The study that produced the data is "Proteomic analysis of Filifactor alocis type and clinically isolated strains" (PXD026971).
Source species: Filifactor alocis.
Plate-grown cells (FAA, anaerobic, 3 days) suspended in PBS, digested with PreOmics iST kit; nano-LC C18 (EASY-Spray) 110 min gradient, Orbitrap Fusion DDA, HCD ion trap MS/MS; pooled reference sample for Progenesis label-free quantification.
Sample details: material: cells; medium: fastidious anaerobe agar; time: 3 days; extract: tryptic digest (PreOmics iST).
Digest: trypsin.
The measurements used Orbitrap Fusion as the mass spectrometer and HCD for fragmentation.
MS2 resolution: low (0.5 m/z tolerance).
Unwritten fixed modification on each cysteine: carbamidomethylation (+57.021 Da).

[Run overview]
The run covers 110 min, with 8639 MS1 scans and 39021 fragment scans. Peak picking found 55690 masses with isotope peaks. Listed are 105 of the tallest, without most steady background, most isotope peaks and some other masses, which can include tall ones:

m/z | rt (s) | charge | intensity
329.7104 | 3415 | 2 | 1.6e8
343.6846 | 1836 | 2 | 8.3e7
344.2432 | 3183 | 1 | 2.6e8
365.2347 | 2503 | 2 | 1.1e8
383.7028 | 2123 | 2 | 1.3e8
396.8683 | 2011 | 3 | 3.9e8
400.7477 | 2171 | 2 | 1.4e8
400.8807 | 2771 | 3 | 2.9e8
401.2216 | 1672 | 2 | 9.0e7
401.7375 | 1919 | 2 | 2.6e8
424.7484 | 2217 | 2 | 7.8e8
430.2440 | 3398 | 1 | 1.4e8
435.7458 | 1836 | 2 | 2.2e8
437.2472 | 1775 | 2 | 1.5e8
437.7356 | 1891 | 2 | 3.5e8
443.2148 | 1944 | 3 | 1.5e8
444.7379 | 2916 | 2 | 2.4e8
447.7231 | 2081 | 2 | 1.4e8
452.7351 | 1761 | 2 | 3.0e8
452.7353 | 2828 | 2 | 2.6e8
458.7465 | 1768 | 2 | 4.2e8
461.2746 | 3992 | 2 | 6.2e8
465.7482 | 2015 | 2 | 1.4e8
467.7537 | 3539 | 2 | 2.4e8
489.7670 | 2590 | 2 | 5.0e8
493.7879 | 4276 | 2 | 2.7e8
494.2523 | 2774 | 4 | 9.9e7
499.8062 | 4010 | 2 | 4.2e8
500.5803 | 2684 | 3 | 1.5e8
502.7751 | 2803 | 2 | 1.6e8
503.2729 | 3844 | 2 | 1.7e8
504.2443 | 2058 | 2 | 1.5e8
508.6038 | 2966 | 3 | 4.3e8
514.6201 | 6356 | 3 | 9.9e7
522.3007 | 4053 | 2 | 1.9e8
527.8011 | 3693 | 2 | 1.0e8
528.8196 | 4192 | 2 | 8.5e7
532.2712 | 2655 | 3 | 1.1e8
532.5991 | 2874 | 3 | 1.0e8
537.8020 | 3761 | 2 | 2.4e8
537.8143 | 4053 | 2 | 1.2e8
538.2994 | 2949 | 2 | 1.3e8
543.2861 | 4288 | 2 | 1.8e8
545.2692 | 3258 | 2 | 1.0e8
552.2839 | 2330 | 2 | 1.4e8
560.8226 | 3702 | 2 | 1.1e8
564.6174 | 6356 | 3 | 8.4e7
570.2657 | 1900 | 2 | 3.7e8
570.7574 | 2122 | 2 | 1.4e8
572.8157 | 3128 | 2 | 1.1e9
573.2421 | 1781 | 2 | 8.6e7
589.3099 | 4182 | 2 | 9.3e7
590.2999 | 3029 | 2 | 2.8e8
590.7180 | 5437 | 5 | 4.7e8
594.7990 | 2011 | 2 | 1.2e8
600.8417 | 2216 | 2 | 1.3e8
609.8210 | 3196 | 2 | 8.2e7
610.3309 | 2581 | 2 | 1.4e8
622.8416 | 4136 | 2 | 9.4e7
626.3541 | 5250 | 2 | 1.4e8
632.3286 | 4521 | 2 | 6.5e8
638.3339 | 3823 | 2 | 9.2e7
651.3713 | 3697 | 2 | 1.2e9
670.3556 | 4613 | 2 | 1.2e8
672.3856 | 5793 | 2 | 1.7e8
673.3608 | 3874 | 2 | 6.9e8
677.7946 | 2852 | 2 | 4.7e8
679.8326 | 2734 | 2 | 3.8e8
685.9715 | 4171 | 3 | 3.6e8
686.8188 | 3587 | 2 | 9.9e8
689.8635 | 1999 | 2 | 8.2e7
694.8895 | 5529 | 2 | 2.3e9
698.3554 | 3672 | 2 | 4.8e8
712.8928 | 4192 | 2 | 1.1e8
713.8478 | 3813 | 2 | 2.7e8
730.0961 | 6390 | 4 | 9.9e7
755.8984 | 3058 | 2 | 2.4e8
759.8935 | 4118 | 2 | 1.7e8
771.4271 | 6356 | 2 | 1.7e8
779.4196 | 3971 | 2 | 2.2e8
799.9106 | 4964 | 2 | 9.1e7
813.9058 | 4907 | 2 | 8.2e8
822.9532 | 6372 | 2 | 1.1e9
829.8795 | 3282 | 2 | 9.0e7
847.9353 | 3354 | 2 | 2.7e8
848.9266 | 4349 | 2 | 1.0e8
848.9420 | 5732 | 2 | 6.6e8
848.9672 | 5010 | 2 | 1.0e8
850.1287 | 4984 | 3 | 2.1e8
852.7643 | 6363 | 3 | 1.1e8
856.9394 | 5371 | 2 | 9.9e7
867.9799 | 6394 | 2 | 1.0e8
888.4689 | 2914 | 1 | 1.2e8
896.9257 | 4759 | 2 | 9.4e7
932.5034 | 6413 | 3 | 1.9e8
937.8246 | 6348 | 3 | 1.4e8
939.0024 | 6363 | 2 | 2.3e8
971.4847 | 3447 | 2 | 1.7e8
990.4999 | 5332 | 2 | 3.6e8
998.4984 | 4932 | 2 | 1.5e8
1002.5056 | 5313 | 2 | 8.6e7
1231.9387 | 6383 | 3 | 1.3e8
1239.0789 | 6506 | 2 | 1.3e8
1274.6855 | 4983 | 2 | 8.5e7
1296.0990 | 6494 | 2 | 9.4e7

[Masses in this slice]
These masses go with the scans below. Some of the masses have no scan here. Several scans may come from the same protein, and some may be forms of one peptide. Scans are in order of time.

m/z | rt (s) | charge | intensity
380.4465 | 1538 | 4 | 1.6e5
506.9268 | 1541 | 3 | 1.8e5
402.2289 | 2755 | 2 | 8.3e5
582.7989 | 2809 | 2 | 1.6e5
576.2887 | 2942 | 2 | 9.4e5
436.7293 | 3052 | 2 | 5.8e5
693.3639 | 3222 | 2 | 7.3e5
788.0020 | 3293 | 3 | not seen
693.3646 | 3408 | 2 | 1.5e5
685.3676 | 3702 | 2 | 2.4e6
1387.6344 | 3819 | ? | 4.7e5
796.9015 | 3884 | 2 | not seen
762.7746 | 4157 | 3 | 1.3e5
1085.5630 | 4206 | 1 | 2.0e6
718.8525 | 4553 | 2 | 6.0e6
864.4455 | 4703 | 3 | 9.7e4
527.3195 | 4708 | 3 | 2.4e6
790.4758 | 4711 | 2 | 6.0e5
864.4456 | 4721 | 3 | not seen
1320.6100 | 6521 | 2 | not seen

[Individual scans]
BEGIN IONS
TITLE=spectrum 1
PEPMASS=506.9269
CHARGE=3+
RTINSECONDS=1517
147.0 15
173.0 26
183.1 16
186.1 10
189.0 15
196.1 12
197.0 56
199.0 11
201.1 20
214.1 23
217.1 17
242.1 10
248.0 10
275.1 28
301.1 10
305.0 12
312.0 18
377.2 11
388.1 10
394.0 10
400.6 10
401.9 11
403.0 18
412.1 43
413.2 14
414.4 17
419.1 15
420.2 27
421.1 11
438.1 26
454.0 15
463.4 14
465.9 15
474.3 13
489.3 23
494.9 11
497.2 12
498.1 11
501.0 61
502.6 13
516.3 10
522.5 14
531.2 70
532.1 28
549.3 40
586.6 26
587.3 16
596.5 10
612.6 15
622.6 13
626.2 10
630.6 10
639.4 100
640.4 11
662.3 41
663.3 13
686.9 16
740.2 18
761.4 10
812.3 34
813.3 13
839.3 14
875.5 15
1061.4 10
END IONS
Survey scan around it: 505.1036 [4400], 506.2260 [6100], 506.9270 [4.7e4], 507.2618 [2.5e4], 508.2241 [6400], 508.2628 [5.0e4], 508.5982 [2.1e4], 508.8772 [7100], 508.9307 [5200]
Proposed peptides:
  QLSEGENVLHHQK [very strong]
Peaks accounted for:
| m/z | ion |
|---|---|
| 639.4 | y11++ |
| 531.2 | y9++ or y4-H2O |
| 501.0 | p-H2O+++ |
| 412.1 | y3 |
| 662.3 | y5 |
| 549.3 | y4 |
| 275.1 | y2 |
| 438.1 | y7++ |
| 214.1 | a2 |
| 312.0 | b3-NH3 |
| 686.9 | b12++ or y12-H2O++ |
| 147.0 | y1 |
| 875.5 | y7 |
| 413.2 | y3 isotope |
| 502.6 | y8++ |
| 663.3 | y5 isotope |
| 497.2 | b5-H2O |
| 1061.4 | y9 |
| 242.1 | b2 |
| 761.4 | y6 |
| 301.1 | a3 |

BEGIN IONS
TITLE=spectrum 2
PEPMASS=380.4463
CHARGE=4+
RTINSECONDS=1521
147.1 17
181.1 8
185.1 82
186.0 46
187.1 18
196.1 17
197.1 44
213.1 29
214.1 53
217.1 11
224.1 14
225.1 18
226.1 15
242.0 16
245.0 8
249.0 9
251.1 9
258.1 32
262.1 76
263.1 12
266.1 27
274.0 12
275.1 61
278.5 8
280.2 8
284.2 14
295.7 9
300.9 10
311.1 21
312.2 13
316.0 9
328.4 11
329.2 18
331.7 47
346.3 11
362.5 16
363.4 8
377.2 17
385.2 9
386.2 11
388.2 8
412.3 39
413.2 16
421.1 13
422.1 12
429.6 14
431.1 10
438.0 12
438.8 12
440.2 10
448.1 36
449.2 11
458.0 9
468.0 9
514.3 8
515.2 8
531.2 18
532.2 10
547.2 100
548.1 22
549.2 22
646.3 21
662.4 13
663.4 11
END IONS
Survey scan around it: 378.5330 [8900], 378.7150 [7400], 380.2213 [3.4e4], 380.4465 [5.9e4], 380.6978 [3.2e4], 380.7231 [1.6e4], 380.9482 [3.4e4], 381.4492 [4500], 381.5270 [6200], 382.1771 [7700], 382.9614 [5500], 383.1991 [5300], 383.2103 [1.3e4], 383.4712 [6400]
The same neutral mass as scan 1, at another charge and at about the same time. Recurring here: that scan's y1, y2, y3 and y5.
Proposed peptides:
  QLSEGENVLHHQK [very strong]
Peaks accounted for:
| m/z | ion |
|---|---|
| 275.1 | y2 |
| 214.1 | a2 |
| 331.7 | y5++ |
| 412.3 | y3 |
| 329.2 | b3 |
| 147.1 | y1 |
| 662.4 | y5 |

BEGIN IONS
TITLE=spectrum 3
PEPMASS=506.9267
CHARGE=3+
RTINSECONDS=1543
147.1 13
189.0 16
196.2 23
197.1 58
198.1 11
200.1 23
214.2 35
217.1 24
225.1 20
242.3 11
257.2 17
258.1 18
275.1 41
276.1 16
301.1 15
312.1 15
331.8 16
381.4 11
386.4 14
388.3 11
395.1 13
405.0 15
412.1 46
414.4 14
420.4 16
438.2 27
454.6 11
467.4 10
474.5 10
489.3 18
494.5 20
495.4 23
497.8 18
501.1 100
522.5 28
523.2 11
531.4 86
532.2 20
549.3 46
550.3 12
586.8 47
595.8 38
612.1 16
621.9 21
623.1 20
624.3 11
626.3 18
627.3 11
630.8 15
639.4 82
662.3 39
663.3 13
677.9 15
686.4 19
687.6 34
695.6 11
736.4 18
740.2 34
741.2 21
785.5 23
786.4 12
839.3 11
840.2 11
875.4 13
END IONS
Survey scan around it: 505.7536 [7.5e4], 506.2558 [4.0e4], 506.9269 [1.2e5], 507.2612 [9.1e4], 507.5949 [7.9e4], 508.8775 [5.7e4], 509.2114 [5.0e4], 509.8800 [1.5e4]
The same precursor as scan 1 and at about the same time. Recurring here: that scan's y1, y2, y3, y4, y5, y7, y7++ and y11++.
Proposed peptides:
  QLSEGENVLHHQK [very strong]
Peaks accounted for:
| m/z | ion |
|---|---|
| 501.1 | p-H2O+++ |
| 531.4 | y9++ |
| 639.4 | y11++ |
| 412.1 | y3 |
| 549.3 | y4 |
| 275.1 | y2 |
| 662.3 | y5 |
| 595.8 | y10++ |
| 214.2 | a2 |
| 438.2 | y7++ |
| 258.1 | y2-NH3 or b5++ |
| 301.1 | a3 |
| 312.1 | b3-NH3 |
| 663.3 | y5 isotope |
| 147.1 | y1 |
| 875.4 | y7 |
| 550.3 | y4 isotope |
| 242.3 | b2 |
| 381.4 | y6++ |

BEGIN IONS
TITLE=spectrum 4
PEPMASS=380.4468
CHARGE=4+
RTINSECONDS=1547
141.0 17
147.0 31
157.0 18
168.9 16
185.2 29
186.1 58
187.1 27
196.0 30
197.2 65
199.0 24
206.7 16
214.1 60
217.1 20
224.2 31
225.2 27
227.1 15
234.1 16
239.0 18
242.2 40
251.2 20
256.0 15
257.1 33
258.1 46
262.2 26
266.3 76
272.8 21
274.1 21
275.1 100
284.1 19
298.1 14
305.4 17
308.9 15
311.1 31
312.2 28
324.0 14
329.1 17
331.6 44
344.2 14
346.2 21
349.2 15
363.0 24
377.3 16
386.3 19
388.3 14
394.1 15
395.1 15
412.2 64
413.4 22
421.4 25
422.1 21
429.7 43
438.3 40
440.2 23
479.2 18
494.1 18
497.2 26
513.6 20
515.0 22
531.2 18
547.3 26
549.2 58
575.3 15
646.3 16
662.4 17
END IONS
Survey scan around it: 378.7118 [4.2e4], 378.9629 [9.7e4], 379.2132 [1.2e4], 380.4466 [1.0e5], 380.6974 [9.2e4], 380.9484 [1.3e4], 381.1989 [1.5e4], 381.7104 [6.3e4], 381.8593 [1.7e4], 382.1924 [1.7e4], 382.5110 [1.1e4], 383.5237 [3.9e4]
Same neutral mass as scan 3, at another charge and at about the same time. Shared peaks include that scan's b2, y1, y2, y3, y4, y5 and y7++.
Proposed peptides:
  QLSEGENVLHHQK [very strong]
Peaks accounted for:
| m/z | ion |
|---|---|
| 275.1 | y2 |
| 412.2 | y3 |
| 214.1 | a2 |
| 549.2 | y4 |
| 331.6 | y5++ |
| 242.2 | b2 |
| 438.3 | y7++ |
| 257.1 | y2-H2O |
| 147.0 | y1 |
| 311.1 | b3-H2O |
| 497.2 | b5-H2O |
| 440.2 | b4-H2O |
| 413.4 | y3 isotope |
| 531.2 | y9++ or y4-H2O |
| 662.4 | y5 |
| 329.1 | b3 |
| 395.1 | y3-NH3 |

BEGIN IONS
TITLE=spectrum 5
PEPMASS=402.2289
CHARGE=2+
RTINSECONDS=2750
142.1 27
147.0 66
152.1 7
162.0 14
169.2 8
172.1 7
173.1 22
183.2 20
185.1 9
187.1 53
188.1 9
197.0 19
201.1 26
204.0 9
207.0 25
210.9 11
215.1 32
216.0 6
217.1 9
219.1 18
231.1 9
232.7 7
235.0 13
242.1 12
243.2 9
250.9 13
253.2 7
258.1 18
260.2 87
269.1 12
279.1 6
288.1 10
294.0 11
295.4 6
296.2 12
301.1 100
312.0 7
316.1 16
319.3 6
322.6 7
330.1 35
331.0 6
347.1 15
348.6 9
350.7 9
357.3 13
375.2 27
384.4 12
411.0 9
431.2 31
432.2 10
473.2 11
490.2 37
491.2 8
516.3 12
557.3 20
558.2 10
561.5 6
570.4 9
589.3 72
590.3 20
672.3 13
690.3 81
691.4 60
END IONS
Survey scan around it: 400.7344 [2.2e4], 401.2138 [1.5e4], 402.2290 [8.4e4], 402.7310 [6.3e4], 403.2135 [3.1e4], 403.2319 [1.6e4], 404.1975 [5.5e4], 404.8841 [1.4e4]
Proposed peptides:
  ITVDDLK [strong]
Peaks accounted for:
| m/z | ion |
|---|---|
| 260.2 | y2 |
| 690.3 | y6 |
| 589.3 | y5 |
| 147.0 | y1 |
| 187.1 | a2 |
| 490.2 | y4 |
| 215.1 | b2 |
| 375.2 | y3 |
| 590.3 | y5 isotope |
| 197.0 | b2-H2O |
| 672.3 | y6-H2O |
| 242.1 | y2-H2O |
| 296.2 | b3-H2O |
| 473.2 | y4-NH3 |
| 491.2 | y4 isotope |
| 295.4 | y5++ |

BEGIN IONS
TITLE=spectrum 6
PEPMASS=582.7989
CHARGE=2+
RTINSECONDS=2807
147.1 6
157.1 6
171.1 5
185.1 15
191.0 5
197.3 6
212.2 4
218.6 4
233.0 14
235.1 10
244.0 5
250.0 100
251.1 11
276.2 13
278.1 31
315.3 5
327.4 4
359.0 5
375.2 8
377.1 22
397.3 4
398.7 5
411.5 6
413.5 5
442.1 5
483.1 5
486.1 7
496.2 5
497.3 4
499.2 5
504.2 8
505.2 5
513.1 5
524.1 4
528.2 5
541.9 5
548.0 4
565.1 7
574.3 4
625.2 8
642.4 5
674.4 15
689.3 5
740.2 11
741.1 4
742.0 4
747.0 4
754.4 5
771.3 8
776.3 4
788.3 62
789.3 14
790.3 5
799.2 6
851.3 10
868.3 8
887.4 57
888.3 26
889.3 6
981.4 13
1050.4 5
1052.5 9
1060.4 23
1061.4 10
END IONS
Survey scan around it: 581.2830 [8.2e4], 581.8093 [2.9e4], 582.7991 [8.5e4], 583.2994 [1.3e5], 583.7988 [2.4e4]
Proposed peptides:
  NYVNGIEVEK [very strong]
Peaks accounted for:
| m/z | ion |
|---|---|
| 250.0 | a2 |
| 788.3 | y7 |
| 887.4 | y8 |
| 278.1 | b2 |
| 888.3 | y8 isotope |
| 377.1 | b3 |
| 674.4 | y6 |
| 789.3 | y7 isotope |
| 276.2 | y2 |
| 771.3 | y7-NH3 |
| 504.2 | y4 |
| 375.2 | y3 |
| 486.1 | y4-H2O |
| 147.1 | y1 |
| 790.3 | b7 |

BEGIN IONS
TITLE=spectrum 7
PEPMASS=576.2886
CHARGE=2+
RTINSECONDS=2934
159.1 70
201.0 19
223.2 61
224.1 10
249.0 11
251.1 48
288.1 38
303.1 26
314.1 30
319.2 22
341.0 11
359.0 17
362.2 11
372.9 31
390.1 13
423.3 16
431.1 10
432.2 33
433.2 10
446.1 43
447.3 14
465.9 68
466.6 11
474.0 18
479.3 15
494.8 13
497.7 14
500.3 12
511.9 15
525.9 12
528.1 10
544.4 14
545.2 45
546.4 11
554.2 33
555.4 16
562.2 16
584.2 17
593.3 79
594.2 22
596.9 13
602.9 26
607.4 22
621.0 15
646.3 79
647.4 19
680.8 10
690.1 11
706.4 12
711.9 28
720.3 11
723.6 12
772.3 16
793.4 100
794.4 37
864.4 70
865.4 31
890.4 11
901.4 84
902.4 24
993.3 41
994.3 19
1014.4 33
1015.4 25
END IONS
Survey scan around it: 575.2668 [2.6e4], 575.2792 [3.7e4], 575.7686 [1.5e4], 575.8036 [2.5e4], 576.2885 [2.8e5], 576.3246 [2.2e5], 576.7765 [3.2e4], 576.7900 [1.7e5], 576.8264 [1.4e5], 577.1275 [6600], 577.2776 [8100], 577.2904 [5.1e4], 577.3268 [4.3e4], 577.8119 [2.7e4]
Proposed peptides:
  SAEAFTLEQR [very strong]
Peaks accounted for:
| m/z | ion |
|---|---|
| 793.4 | y6 |
| 646.3 | y5 |
| 159.1 | b2 |
| 864.4 | y7 |
| 545.2 | y4 |
| 993.3 | y8 |
| 288.1 | b3 |
| 794.4 | y6 isotope |
| 432.2 | y3 |
| 865.4 | y7 isotope |
| 303.1 | y2 |
| 607.4 | b6 |
| 994.3 | y8 isotope |
| 647.4 | y5 isotope |
| 359.0 | b4 |
| 546.4 | y4 isotope |
| 720.3 | b7 |
| 341.0 | b4-H2O |
| 433.2 | y3 isotope |

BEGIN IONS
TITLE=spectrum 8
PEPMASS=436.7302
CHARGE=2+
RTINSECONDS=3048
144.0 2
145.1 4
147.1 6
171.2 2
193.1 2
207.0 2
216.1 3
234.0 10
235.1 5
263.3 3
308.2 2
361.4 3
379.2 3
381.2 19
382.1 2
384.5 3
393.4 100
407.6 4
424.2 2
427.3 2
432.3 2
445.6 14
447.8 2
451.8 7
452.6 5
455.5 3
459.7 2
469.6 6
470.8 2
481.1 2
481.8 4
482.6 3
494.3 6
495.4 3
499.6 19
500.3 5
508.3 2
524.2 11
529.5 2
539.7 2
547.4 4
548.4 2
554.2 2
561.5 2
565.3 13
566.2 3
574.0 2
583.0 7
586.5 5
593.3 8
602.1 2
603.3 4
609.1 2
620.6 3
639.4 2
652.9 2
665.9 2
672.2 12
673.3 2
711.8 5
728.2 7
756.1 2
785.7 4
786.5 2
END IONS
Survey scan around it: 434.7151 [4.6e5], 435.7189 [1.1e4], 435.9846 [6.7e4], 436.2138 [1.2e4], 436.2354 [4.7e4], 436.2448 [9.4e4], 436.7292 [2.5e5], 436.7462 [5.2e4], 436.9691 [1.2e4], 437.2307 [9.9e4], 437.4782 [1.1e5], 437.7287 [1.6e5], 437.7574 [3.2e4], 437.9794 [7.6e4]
Proposed peptides:
  SGYAIFSK [very strong]
Peaks accounted for:
| m/z | ion |
|---|---|
| 393.4 | y7++ |
| 381.2 | y3 |
| 565.3 | y5 |
| 234.0 | y2 |
| 147.1 | y1 |
| 494.3 | y4 |
| 145.1 | b2 |
| 379.2 | b4 |
| 566.2 | y5 isotope |
| 382.1 | y3 isotope |
| 639.4 | b6 |

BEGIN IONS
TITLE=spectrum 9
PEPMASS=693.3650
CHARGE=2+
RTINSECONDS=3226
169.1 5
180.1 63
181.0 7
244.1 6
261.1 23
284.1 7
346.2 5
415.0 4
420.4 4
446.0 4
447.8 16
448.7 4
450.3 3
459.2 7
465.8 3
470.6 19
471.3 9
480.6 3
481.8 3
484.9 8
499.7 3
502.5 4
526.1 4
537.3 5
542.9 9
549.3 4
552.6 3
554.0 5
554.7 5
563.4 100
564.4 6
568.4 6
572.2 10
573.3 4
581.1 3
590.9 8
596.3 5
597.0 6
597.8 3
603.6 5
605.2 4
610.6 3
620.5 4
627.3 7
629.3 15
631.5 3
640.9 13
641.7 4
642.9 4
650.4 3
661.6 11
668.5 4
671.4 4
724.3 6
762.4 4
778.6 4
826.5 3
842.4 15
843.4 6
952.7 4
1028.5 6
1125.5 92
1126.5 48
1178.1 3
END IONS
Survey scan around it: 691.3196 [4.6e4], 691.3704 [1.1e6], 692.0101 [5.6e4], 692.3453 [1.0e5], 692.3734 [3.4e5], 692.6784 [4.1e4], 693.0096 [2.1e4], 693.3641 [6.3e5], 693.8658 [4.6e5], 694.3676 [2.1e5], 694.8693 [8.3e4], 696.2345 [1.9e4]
Proposed peptides:
  LM[Oxidation]PGEGNVLINGR [very strong]
Peaks accounted for:
| m/z | ion |
|---|---|
| 563.4 | y11++ |
| 1125.5 | y11 |
| 1126.5 | y11 isotope |
| 261.1 | b2 |
| 842.4 | y8 |
| 572.2 | y5 |
| 459.2 | y4 |
| 1028.5 | y10 |
| 843.4 | y8 isotope |
| 346.2 | y3 |
| 671.4 | y6 |
| 526.1 | b5-H2O |

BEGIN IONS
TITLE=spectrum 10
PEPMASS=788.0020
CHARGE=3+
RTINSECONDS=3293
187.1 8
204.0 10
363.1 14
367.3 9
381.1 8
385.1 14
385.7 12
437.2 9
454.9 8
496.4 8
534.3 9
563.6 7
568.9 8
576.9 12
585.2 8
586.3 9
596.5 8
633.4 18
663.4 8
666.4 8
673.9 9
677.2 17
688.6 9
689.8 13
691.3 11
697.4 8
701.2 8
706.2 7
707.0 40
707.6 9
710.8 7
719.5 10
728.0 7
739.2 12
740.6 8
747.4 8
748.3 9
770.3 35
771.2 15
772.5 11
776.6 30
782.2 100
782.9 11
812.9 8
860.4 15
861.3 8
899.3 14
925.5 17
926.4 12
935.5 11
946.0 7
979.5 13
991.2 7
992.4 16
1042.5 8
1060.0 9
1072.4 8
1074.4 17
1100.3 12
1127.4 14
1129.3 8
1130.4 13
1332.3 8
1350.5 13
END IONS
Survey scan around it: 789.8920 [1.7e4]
Proposed peptides:
  ENHDNEEGYFDIEHVESNGK [very strong]
Peaks accounted for:
| m/z | ion |
|---|---|
| 782.2 | p-H2O+++ |
| 707.0 | y18+++ |
| 770.3 | y7 |
| 633.4 | y6 |
| 771.2 | y7 isotope |
| 1127.4 | y10 |
| 899.3 | y8 |
| 363.1 | b3-H2O |
| 979.5 | b16++ |
| 1350.5 | b11 |
| 385.7 | y7++ |
| 739.2 | b6 |
| 719.5 | y12++ |
| 204.0 | y2 |
| 748.3 | y13++ |
| 1060.0 | y18++ |
| 534.3 | y5 |
| 187.1 | y2-NH3 |
| 1332.3 | b11-H2O |
| 381.1 | b3 |
| 585.2 | y15+++ |
| 991.2 | y17++ |

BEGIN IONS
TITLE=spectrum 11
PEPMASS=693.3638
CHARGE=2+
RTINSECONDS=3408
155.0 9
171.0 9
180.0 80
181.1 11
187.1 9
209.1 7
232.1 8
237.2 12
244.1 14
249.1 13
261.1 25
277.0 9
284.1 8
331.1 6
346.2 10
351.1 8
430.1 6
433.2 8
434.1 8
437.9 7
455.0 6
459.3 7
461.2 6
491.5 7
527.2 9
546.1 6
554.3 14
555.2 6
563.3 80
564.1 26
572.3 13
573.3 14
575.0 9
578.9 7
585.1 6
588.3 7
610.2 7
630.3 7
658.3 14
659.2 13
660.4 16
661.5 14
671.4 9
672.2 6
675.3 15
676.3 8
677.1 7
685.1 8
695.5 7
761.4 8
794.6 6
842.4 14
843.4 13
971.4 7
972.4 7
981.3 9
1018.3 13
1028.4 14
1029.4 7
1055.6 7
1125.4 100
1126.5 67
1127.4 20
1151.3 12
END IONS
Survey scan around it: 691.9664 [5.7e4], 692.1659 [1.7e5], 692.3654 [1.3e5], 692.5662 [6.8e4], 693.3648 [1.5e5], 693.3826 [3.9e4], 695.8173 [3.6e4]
Same precursor as scan 9, but 3 min later. The peaks in common include that scan's y3, y4, y5, y6, y8, y10, y11 and y11++.
Proposed peptides:
  LM[Oxidation]PGEGNVLINGR [very strong]
Peaks accounted for:
| m/z | ion |
|---|---|
| 1125.4 | y11 |
| 563.3 | y11++ |
| 1126.5 | y11 isotope |
| 261.1 | b2 |
| 1028.4 | y10 |
| 842.4 | y8 |
| 554.3 | y5-H2O or y11-H2O++ |
| 572.3 | y5 |
| 346.2 | y3 |
| 671.4 | y6 |
| 232.1 | y2 |
| 1029.4 | y10 isotope |
| 459.3 | y4 |
| 971.4 | y9 |

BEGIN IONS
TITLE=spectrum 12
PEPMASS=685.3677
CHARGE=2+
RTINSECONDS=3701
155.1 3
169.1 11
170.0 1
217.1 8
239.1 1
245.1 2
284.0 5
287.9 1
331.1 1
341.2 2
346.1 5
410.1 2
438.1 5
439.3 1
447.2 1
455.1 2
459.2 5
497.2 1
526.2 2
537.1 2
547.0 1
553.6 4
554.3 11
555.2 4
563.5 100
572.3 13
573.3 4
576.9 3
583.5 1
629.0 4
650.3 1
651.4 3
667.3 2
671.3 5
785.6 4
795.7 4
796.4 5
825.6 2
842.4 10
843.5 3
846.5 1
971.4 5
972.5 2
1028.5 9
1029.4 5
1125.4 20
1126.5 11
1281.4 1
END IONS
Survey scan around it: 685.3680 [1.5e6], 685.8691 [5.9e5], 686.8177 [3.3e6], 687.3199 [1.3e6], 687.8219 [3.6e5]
Relative to scan 11, this peptide measures about 15.99 Da lighter. The peaks in common include that scan's y3, y4, y5, y8, y9, y10, y11 and y11++. Shifted by that mass: that scan's b2 to 245.1.
Proposed peptides:
  LMPGEGNVLINGR [very strong]
Peaks accounted for:
| m/z | ion |
|---|---|
| 563.5 | y11++ |
| 1125.4 | y11 |
| 572.3 | y5 |
| 554.3 | y5-H2O or y11-H2O++ |
| 1126.5 | y11 isotope |
| 842.4 | y8 |
| 1028.5 | y10 |
| 217.1 | a2 |
| 971.4 | y9 |
| 459.2 | y4 |
| 1029.4 | y10 isotope |
| 346.1 | y3 |
| 573.3 | y5 isotope |
| 629.0 | y12++ |
| 785.6 | y7 |
| 843.5 | y8 isotope |
| 972.5 | y9 isotope |
| 245.1 | b2 |

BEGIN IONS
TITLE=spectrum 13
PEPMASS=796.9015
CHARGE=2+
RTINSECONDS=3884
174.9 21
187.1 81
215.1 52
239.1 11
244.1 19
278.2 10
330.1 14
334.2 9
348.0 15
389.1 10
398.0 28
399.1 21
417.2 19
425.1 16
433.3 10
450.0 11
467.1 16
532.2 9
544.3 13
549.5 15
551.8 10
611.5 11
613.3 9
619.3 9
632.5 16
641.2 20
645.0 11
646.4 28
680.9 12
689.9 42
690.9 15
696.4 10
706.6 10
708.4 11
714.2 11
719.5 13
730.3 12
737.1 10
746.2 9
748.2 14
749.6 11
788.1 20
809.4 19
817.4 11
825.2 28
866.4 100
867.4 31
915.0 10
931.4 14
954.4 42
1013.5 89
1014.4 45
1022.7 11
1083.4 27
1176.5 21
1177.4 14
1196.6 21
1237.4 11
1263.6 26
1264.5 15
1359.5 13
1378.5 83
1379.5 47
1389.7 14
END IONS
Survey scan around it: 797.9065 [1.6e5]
Proposed peptides:
  TLDSYFGYETLKR [very strong]
Peaks accounted for:
| m/z | ion |
|---|---|
| 866.4 | y7 |
| 1013.5 | y8 |
| 1378.5 | y11 |
| 187.1 | a2 |
| 215.1 | b2 |
| 1379.5 | y11 isotope |
| 1014.4 | y8 isotope |
| 689.9 | y11++ |
| 867.4 | y7 isotope |
| 646.4 | y5 |
| 1263.6 | y10 |
| 174.9 | y1 |
| 1176.5 | y9 |
| 809.4 | y6 |
| 417.2 | b4 |
| 632.5 | y10++ |
| 1264.5 | y10 isotope |
| 330.1 | b3 |
| 389.1 | a4 |

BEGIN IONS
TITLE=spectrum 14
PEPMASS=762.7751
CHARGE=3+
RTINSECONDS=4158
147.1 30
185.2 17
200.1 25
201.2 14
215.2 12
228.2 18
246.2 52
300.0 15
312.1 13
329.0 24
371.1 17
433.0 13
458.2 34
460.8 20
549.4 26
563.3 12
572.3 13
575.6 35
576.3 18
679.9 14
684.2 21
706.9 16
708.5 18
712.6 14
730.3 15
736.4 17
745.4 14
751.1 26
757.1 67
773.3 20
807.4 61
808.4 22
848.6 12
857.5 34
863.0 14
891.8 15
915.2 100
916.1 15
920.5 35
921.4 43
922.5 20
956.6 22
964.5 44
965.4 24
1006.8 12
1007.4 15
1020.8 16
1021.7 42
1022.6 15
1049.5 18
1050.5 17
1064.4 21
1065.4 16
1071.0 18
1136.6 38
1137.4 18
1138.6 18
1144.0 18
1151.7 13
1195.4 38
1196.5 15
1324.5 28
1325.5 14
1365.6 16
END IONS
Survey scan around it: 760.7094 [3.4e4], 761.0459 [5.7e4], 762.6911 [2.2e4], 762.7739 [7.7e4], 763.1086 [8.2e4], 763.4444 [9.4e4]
Proposed peptides:
  EVLRPLVITDTQGKYDVIVK [very strong]
Peaks accounted for:
| m/z | ion |
|---|---|
| 915.2 | b16++ |
| 757.1 | p-H2O+++ |
| 807.4 | b7 |
| 246.2 | y2 |
| 964.5 | b17++ |
| 921.4 | y8 |
| 1021.7 | b9 |
| 1136.6 | b10 |
| 920.5 | b8 |
| 575.6 | y10++ |
| 857.5 | b15++ |
| 458.2 | y4 |
| 147.1 | y1 |
| 808.4 | b7 isotope |
| 684.2 | y12++ |
| 460.8 | b8++ |
| 922.5 | y8 isotope |
| 1049.5 | y9 |
| 228.2 | y2-H2O |
| 1137.4 | b10 isotope |
| 708.5 | b6 |
| 736.4 | y6 |
| 1365.6 | b12 |
| 1022.6 | b9 isotope |
| 433.0 | y7++ |
| 572.3 | b15+++ |
| 848.6 | b15-H2O++ |

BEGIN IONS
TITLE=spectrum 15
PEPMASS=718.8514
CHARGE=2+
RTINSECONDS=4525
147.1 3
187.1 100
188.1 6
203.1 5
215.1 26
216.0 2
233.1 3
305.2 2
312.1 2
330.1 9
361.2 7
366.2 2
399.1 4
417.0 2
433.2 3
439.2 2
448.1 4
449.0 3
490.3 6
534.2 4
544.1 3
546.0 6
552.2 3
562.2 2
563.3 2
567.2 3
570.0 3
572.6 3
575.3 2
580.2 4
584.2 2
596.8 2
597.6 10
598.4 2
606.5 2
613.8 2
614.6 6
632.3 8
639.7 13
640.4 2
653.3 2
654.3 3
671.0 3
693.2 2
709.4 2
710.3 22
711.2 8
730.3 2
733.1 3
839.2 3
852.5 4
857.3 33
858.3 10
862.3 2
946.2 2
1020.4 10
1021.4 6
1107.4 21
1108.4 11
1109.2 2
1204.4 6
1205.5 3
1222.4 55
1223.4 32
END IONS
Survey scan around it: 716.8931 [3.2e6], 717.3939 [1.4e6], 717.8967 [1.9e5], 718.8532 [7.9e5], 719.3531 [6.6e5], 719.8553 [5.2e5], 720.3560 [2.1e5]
Against scan 13, this peptide measures about 156.10 Da lighter. The peaks in common include that scan's b2, b3 and b4. Moved by the same mass: that scan's y5 to 490.3 (y4 here), y6 to 653.3 (y5 here), y7 to 710.3 (y6 here), y8 to 857.3 (y7 here), y9 to 1020.4 (y8 here).
Proposed peptides:
  TLDSYFGYETLK [very strong]
Peaks accounted for:
| m/z | ion |
|---|---|
| 187.1 | a2 |
| 1222.4 | y10 |
| 857.3 | y7 |
| 1223.4 | y10 isotope |
| 215.1 | b2 |
| 710.3 | y6 |
| 1107.4 | y9 |
| 1108.4 | y9 isotope |
| 858.3 | y7 isotope |
| 1020.4 | y8 |
| 330.1 | b3 |
| 711.2 | y6 isotope |
| 361.2 | y3 |
| 490.3 | y4 |
| 1021.4 | y8 isotope |
| 1204.4 | y10-H2O |
| 399.1 | b4-H2O |
| 580.2 | b5 |
| 147.1 | y1 |
| 552.2 | a5 |
| 653.3 | y5 |
| 312.1 | b3-H2O |
| 562.2 | b5-H2O |
| 417.0 | b4 |

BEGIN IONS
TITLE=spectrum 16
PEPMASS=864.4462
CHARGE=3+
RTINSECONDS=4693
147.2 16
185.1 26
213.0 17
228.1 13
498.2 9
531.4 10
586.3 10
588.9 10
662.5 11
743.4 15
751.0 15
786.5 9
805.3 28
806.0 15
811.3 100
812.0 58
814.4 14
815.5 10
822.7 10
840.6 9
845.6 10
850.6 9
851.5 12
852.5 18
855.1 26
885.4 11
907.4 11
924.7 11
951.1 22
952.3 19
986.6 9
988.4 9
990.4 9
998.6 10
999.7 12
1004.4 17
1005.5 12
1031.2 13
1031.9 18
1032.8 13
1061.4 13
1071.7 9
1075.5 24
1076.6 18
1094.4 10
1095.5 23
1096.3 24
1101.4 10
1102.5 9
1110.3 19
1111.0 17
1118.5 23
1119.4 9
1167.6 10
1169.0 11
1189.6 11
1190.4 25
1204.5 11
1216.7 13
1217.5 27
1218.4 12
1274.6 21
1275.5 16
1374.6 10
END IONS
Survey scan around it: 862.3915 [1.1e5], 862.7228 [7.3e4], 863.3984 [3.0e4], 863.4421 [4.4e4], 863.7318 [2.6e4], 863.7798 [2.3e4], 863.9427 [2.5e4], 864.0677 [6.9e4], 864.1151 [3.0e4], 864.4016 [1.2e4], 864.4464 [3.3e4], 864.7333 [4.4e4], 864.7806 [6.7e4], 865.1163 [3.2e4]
Proposed peptides:
  IVSEEREFAGVGIEANDLSVSIEK [very strong]
Peaks accounted for:
| m/z | ion |
|---|---|
| 1217.5 | b11 |
| 185.1 | a2 |
| 1190.4 | y22++ |
| 1075.5 | y10 |
| 1118.5 | b10 |
| 1274.6 | b12 |
| 1076.6 | y10 isotope |
| 1004.4 | y9 |
| 213.0 | b2 |
| 147.2 | y1 |
| 1275.5 | b12 isotope |
| 1061.4 | b9 |
| 851.5 | b16++ |
| 1005.5 | y9 isotope |
| 1218.4 | b11 isotope |
| 1189.6 | a11 |
| 1204.5 | y11 |
| 1101.4 | b10-NH3 |
| 531.4 | b9++ |
| 1374.6 | y13 |
| 990.4 | b8 |
| 1119.4 | b10 isotope |
| 1102.5 | b10-NH3 isotope |

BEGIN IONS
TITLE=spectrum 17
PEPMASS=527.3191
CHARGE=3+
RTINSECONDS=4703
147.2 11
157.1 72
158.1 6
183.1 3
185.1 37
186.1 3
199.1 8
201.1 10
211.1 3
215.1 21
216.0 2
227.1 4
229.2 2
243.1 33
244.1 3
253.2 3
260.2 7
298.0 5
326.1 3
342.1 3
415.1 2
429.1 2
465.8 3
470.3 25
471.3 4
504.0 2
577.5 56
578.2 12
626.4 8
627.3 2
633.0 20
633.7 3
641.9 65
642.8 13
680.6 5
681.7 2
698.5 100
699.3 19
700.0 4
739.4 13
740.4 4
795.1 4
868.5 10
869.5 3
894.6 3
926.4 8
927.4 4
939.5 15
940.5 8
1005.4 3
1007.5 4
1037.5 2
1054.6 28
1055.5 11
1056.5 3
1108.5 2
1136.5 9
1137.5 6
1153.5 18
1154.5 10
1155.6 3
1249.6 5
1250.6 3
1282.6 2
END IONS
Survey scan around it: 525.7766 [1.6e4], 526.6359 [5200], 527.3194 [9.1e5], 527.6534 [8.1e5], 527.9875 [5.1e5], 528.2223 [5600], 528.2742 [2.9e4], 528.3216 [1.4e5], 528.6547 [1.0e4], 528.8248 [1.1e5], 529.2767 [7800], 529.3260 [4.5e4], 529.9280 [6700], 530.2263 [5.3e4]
Proposed peptides:
  ALLEVDAELRPILK [very strong]
Peaks accounted for:
| m/z | ion |
|---|---|
| 698.5 | y12++ |
| 157.1 | a2 |
| 641.9 | y11++ |
| 577.5 | y10++ |
| 185.1 | b2 |
| 243.1 | y2-NH3 |
| 1054.6 | y9 |
| 470.3 | y4 or y8++ |
| 633.0 | y11-H2O++ |
| 1153.5 | y10 |
| 939.5 | y8 |
| 739.4 | y6 |
| 147.2 | y1 |
| 1055.5 | y9 isotope |
| 868.5 | y7 |
| 1154.5 | y10 isotope |
| 1136.5 | y10-NH3 |
| 926.4 | a9 |
| 626.4 | y5 |
| 940.5 | y8 isotope |
| 260.2 | y2 |
| 1137.5 | y10-NH3 isotope |
| 298.0 | b3 |
| 740.4 | y6 isotope |
| 869.5 | y7 isotope |
| 627.3 | y5 isotope |
| 1282.6 | y11 |
| 1037.5 | y9-NH3 |

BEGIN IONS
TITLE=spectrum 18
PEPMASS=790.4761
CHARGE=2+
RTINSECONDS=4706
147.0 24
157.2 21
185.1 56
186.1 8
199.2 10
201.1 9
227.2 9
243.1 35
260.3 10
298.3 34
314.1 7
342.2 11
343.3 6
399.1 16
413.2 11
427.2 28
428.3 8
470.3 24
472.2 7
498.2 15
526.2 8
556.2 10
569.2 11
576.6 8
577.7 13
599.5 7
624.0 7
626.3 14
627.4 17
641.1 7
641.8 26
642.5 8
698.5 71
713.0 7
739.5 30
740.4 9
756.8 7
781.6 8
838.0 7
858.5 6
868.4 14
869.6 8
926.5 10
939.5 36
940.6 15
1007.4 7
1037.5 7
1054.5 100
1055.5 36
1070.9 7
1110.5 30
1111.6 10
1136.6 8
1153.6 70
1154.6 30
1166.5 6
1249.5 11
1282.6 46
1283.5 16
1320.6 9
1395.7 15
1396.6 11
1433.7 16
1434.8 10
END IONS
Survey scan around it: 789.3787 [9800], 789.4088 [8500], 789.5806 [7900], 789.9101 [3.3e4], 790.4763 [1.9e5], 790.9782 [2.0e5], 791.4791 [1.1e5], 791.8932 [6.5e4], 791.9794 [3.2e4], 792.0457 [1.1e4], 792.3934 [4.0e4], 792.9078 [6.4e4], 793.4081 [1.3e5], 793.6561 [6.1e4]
Same neutral mass as scan 17, in a different charge state and at about the same time. The peaks in common include that scan's y6, y7, y8, y9, y10, y11, y11++ and y12++.
Proposed peptides:
  ALLEVDAELRPILK [very strong]
Peaks accounted for:
| m/z | ion |
|---|---|
| 1054.5 | y9 |
| 698.5 | y12++ |
| 1153.6 | y10 |
| 185.1 | b2 |
| 1282.6 | y11 |
| 1055.5 | y9 isotope |
| 939.5 | y8 |
| 243.1 | y2-NH3 |
| 298.3 | b3 |
| 1154.6 | y10 isotope |
| 739.5 | y6 |
| 1110.5 | b10 |
| 427.2 | b4 |
| 641.8 | y11++ |
| 470.3 | y4 |
| 147.0 | y1 |
| 157.2 | a2 |
| 1283.5 | y11 isotope |
| 399.1 | a4 |
| 1433.7 | b13 |
| 498.2 | a5 |
| 1395.7 | y12 |
| 940.6 | y8 isotope |
| 626.3 | y5 |
| 868.4 | y7 |
| 1396.6 | y12 isotope |
| 260.3 | y2 |
| 1111.6 | b10 isotope |
| 1434.8 | b13 isotope |
| 1320.6 | b12 |
| 740.4 | y6 isotope |
| 781.6 | p-H2O++ |
| 526.2 | b5 |
| 1136.6 | y10-NH3 |
| 428.3 | b4 isotope |
| 869.6 | y7 isotope |
| 1037.5 | y9-NH3 |

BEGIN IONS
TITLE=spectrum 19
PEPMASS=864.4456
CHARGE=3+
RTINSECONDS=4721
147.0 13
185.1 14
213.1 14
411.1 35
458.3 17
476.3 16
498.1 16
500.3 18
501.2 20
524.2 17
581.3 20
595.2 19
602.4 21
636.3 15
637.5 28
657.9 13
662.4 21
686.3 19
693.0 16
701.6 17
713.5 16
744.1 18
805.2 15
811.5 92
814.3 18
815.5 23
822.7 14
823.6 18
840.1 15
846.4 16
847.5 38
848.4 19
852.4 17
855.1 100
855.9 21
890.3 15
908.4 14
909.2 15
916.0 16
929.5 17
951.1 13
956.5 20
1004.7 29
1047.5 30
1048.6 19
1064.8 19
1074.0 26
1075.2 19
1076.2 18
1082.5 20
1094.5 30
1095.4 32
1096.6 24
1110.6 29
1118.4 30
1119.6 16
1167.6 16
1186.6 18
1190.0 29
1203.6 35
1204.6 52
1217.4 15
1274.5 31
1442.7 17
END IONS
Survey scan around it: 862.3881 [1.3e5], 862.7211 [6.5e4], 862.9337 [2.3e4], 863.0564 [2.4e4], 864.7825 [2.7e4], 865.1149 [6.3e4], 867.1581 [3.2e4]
The same precursor as scan 16 and at about the same time. Shared peaks include that scan's b2, b10, b12, y1, y9, y11 and y22++.
Proposed peptides:
  IVSEEREFAGVGIEANDLSVSIEK [very strong]
Peaks accounted for:
| m/z | ion |
|---|---|
| 1204.6 | y11 |
| 1274.5 | b12 |
| 1118.4 | b10 |
| 1004.7 | y9 |
| 1190.0 | y22++ |
| 662.4 | y6 |
| 956.5 | b18-H2O++ |
| 1082.5 | y20++ |
| 1186.6 | y11-H2O |
| 458.3 | y4-H2O |
| 476.3 | y4 |
| 890.3 | y8 |
| 909.2 | b17++ |
| 185.1 | a2 |
| 213.1 | b2 |
| 147.0 | y1 |

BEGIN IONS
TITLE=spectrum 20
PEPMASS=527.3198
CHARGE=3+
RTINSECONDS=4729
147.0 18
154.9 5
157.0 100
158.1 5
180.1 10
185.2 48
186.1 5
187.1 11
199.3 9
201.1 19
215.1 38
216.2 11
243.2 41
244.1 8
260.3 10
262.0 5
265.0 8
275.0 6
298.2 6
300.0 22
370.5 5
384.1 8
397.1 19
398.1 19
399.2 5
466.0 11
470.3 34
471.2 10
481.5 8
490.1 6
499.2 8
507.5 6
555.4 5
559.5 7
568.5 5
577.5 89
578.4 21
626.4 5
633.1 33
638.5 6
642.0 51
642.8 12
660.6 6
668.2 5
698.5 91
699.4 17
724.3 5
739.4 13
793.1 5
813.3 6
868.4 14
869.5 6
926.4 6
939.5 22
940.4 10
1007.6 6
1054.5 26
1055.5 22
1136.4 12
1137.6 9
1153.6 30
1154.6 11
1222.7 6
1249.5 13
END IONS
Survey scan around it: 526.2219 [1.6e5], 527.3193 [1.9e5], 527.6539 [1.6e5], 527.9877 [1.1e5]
The same neutral mass as scan 18, in a different charge state and at about the same time. The peaks in common include scan 18's y5, y6, y7, y8, y9, y10, y11++ and y12++.
Proposed peptides:
  ALLEVDAELRPILK [very strong]
Peaks accounted for:
| m/z | ion |
|---|---|
| 157.0 | a2 |
| 698.5 | y12++ |
| 577.5 | y10++ |
| 642.0 | y11++ |
| 185.2 | b2 |
| 470.3 | y4 or y8++ |
| 1153.6 | y10 |
| 1054.5 | y9 |
| 939.5 | y8 |
| 147.0 | y1 |
| 868.4 | y7 |
| 739.4 | y6 |
| 466.0 | y12+++ |
| 1154.6 | y10 isotope |
| 187.1 | y3++ |
| 260.3 | y2 |
| 940.4 | y8 isotope |
| 869.5 | y7 isotope |
| 298.2 | b3 |
| 626.4 | y5 |

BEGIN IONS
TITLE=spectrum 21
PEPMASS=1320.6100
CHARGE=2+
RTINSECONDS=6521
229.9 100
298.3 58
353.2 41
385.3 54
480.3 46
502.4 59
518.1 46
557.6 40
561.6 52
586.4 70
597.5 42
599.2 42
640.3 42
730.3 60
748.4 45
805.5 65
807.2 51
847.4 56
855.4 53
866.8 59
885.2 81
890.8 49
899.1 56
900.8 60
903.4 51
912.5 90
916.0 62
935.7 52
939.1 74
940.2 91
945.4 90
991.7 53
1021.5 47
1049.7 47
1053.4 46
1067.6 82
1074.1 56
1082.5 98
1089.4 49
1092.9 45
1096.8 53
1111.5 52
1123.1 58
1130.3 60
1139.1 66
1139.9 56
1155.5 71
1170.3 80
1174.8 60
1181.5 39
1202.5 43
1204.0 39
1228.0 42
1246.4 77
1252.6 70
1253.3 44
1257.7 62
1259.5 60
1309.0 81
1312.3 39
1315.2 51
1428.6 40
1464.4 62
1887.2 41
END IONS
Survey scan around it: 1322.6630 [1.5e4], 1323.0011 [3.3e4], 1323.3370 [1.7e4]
Proposed peptides: not identified

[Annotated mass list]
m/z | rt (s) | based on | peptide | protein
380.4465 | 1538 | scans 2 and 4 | QLSEGENVLHHQK | Adhesin domain-containing protein (D6GU35)
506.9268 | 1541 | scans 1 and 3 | QLSEGENVLHHQK | Adhesin domain-containing protein (D6GU35)
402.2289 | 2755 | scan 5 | ITVDDLK | DNA mimic protein DMP19 C-terminal domain-containing protein (D6GT15)
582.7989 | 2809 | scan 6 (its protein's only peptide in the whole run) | NYVNGIEVEK | Transmembrane protein (D6GT49) (rests on one peptide)
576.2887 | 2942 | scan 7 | SAEAFTLEQR | DNA mimic protein DMP19 C-terminal domain-containing protein (D6GT15)
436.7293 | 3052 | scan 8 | SGYAIFSK | Adhesin domain-containing protein (D6GU35)
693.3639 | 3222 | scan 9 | LM[Oxidation]PGEGNVLINGR | rpsI
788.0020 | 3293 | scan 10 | ENHDNEEGYFDIEHVESNGK | Adhesin domain-containing protein (D6GU35)
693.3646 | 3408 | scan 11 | LM[Oxidation]PGEGNVLINGR | rpsI
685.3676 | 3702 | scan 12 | LMPGEGNVLINGR | rpsI
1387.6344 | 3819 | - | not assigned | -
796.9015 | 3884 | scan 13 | TLDSYFGYETLKR | rpsI
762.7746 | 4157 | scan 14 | EVLRPLVITDTQGKYDVIVK | rpsI
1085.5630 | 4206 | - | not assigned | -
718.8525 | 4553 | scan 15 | TLDSYFGYETLK | rpsI
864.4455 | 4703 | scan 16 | IVSEEREFAGVGIEANDLSVSIEK | Adhesin domain-containing protein (D6GU35)
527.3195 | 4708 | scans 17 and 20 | ALLEVDAELRPILK | rpsI
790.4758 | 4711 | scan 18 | ALLEVDAELRPILK | rpsI
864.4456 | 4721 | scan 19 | IVSEEREFAGVGIEANDLSVSIEK | Adhesin domain-containing protein (D6GU35)
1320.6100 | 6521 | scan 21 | not assigned | -

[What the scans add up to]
- Scans 1, 2, 3, 4, 8, 10, 16 and 19: 4 peptides of Adhesin domain-containing protein (HMPREF0389_01625, D6GU35). These scans cover residues 48-71, 75-102 and 205-217 of its 238 residues.
- Scans 5 and 7: 2 peptides of DNA mimic protein DMP19 C-terminal domain-containing protein (HMPREF0389_01252, D6GT15). These scans cover residues 27-33 and 61-70 of its 188 residues.
- Scans 9, 11, 12, 13, 14, 15, 17, 18 and 20: 5 peptides of Small ribosomal subunit protein uS9 (rpsI, D6GR80). These scans cover residues 21-66 and 86-99 of its 130 residues.